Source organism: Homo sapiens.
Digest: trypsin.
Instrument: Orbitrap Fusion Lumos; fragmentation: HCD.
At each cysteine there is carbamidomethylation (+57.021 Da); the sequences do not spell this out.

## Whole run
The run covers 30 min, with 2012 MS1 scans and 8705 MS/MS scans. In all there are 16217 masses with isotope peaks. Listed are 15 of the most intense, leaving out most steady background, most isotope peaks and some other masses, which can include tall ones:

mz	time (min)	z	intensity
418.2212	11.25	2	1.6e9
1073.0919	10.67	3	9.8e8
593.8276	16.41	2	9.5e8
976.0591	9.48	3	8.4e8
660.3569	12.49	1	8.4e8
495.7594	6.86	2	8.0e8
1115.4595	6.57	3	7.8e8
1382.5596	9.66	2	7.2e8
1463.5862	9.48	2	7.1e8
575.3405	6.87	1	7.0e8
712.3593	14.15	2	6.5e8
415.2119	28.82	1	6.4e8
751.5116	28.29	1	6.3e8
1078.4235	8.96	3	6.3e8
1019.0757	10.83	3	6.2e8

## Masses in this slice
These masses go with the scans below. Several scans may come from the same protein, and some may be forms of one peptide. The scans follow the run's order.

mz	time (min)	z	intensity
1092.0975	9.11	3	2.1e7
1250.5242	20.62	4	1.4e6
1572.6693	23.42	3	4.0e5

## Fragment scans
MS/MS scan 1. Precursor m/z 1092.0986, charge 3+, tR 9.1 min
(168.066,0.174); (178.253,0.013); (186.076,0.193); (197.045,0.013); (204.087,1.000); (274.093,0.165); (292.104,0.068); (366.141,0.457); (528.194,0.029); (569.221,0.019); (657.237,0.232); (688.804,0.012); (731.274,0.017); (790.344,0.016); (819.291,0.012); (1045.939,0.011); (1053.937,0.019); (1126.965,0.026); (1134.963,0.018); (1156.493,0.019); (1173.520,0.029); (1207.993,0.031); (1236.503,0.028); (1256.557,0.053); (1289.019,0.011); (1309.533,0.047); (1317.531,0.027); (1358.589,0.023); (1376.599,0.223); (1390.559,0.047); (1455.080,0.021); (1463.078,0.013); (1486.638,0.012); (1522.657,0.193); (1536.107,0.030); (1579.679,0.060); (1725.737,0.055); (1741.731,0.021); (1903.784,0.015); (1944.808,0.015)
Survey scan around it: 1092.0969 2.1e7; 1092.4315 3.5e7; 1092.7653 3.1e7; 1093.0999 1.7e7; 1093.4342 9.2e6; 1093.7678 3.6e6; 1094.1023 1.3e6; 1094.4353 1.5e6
Explained peaks: -
Interpretation: unidentified

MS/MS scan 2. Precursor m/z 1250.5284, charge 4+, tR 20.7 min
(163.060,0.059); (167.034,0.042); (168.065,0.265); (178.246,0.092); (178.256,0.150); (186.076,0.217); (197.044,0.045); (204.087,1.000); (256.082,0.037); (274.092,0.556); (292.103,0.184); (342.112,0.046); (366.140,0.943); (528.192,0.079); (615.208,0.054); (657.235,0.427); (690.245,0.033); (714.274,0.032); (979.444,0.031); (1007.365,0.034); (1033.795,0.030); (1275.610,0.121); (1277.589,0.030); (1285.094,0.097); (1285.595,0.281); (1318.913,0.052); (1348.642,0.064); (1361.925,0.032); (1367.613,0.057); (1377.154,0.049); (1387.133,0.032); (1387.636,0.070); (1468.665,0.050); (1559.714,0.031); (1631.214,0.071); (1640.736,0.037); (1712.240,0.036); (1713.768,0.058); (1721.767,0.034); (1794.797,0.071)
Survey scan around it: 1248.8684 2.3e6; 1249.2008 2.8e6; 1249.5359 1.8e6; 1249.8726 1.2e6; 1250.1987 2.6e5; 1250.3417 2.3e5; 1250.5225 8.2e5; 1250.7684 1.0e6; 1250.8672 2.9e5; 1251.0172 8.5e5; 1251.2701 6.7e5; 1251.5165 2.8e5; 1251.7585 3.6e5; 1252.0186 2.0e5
Explained peaks: -
Interpretation: unknown

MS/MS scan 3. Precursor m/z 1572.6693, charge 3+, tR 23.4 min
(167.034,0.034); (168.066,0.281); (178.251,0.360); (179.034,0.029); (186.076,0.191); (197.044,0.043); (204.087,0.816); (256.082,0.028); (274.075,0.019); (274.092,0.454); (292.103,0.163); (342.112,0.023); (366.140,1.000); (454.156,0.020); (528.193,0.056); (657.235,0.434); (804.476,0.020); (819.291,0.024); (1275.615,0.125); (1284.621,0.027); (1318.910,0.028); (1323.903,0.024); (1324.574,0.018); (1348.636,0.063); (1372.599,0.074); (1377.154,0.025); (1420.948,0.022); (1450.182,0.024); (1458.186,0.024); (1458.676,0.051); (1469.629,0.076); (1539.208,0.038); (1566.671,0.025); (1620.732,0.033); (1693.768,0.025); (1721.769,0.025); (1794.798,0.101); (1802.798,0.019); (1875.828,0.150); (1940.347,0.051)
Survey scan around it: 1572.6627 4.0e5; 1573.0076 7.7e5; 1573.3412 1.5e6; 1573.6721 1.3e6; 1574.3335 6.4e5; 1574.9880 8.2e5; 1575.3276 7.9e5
Explained peaks: -
Interpretation: none found

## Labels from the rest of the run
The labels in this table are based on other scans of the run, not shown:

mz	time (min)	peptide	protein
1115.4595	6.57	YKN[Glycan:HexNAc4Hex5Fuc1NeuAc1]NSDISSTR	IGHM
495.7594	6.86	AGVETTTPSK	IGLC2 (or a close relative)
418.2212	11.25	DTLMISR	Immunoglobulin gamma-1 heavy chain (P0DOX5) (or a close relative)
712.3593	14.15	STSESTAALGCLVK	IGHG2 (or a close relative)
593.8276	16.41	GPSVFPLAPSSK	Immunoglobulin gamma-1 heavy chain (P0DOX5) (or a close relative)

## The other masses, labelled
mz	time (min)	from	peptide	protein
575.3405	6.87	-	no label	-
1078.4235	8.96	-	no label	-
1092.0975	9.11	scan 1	no label	-
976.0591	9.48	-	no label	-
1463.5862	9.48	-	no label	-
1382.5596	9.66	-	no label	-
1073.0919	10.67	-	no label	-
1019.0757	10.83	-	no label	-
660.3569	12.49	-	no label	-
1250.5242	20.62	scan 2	no label	-
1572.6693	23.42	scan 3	no label	-
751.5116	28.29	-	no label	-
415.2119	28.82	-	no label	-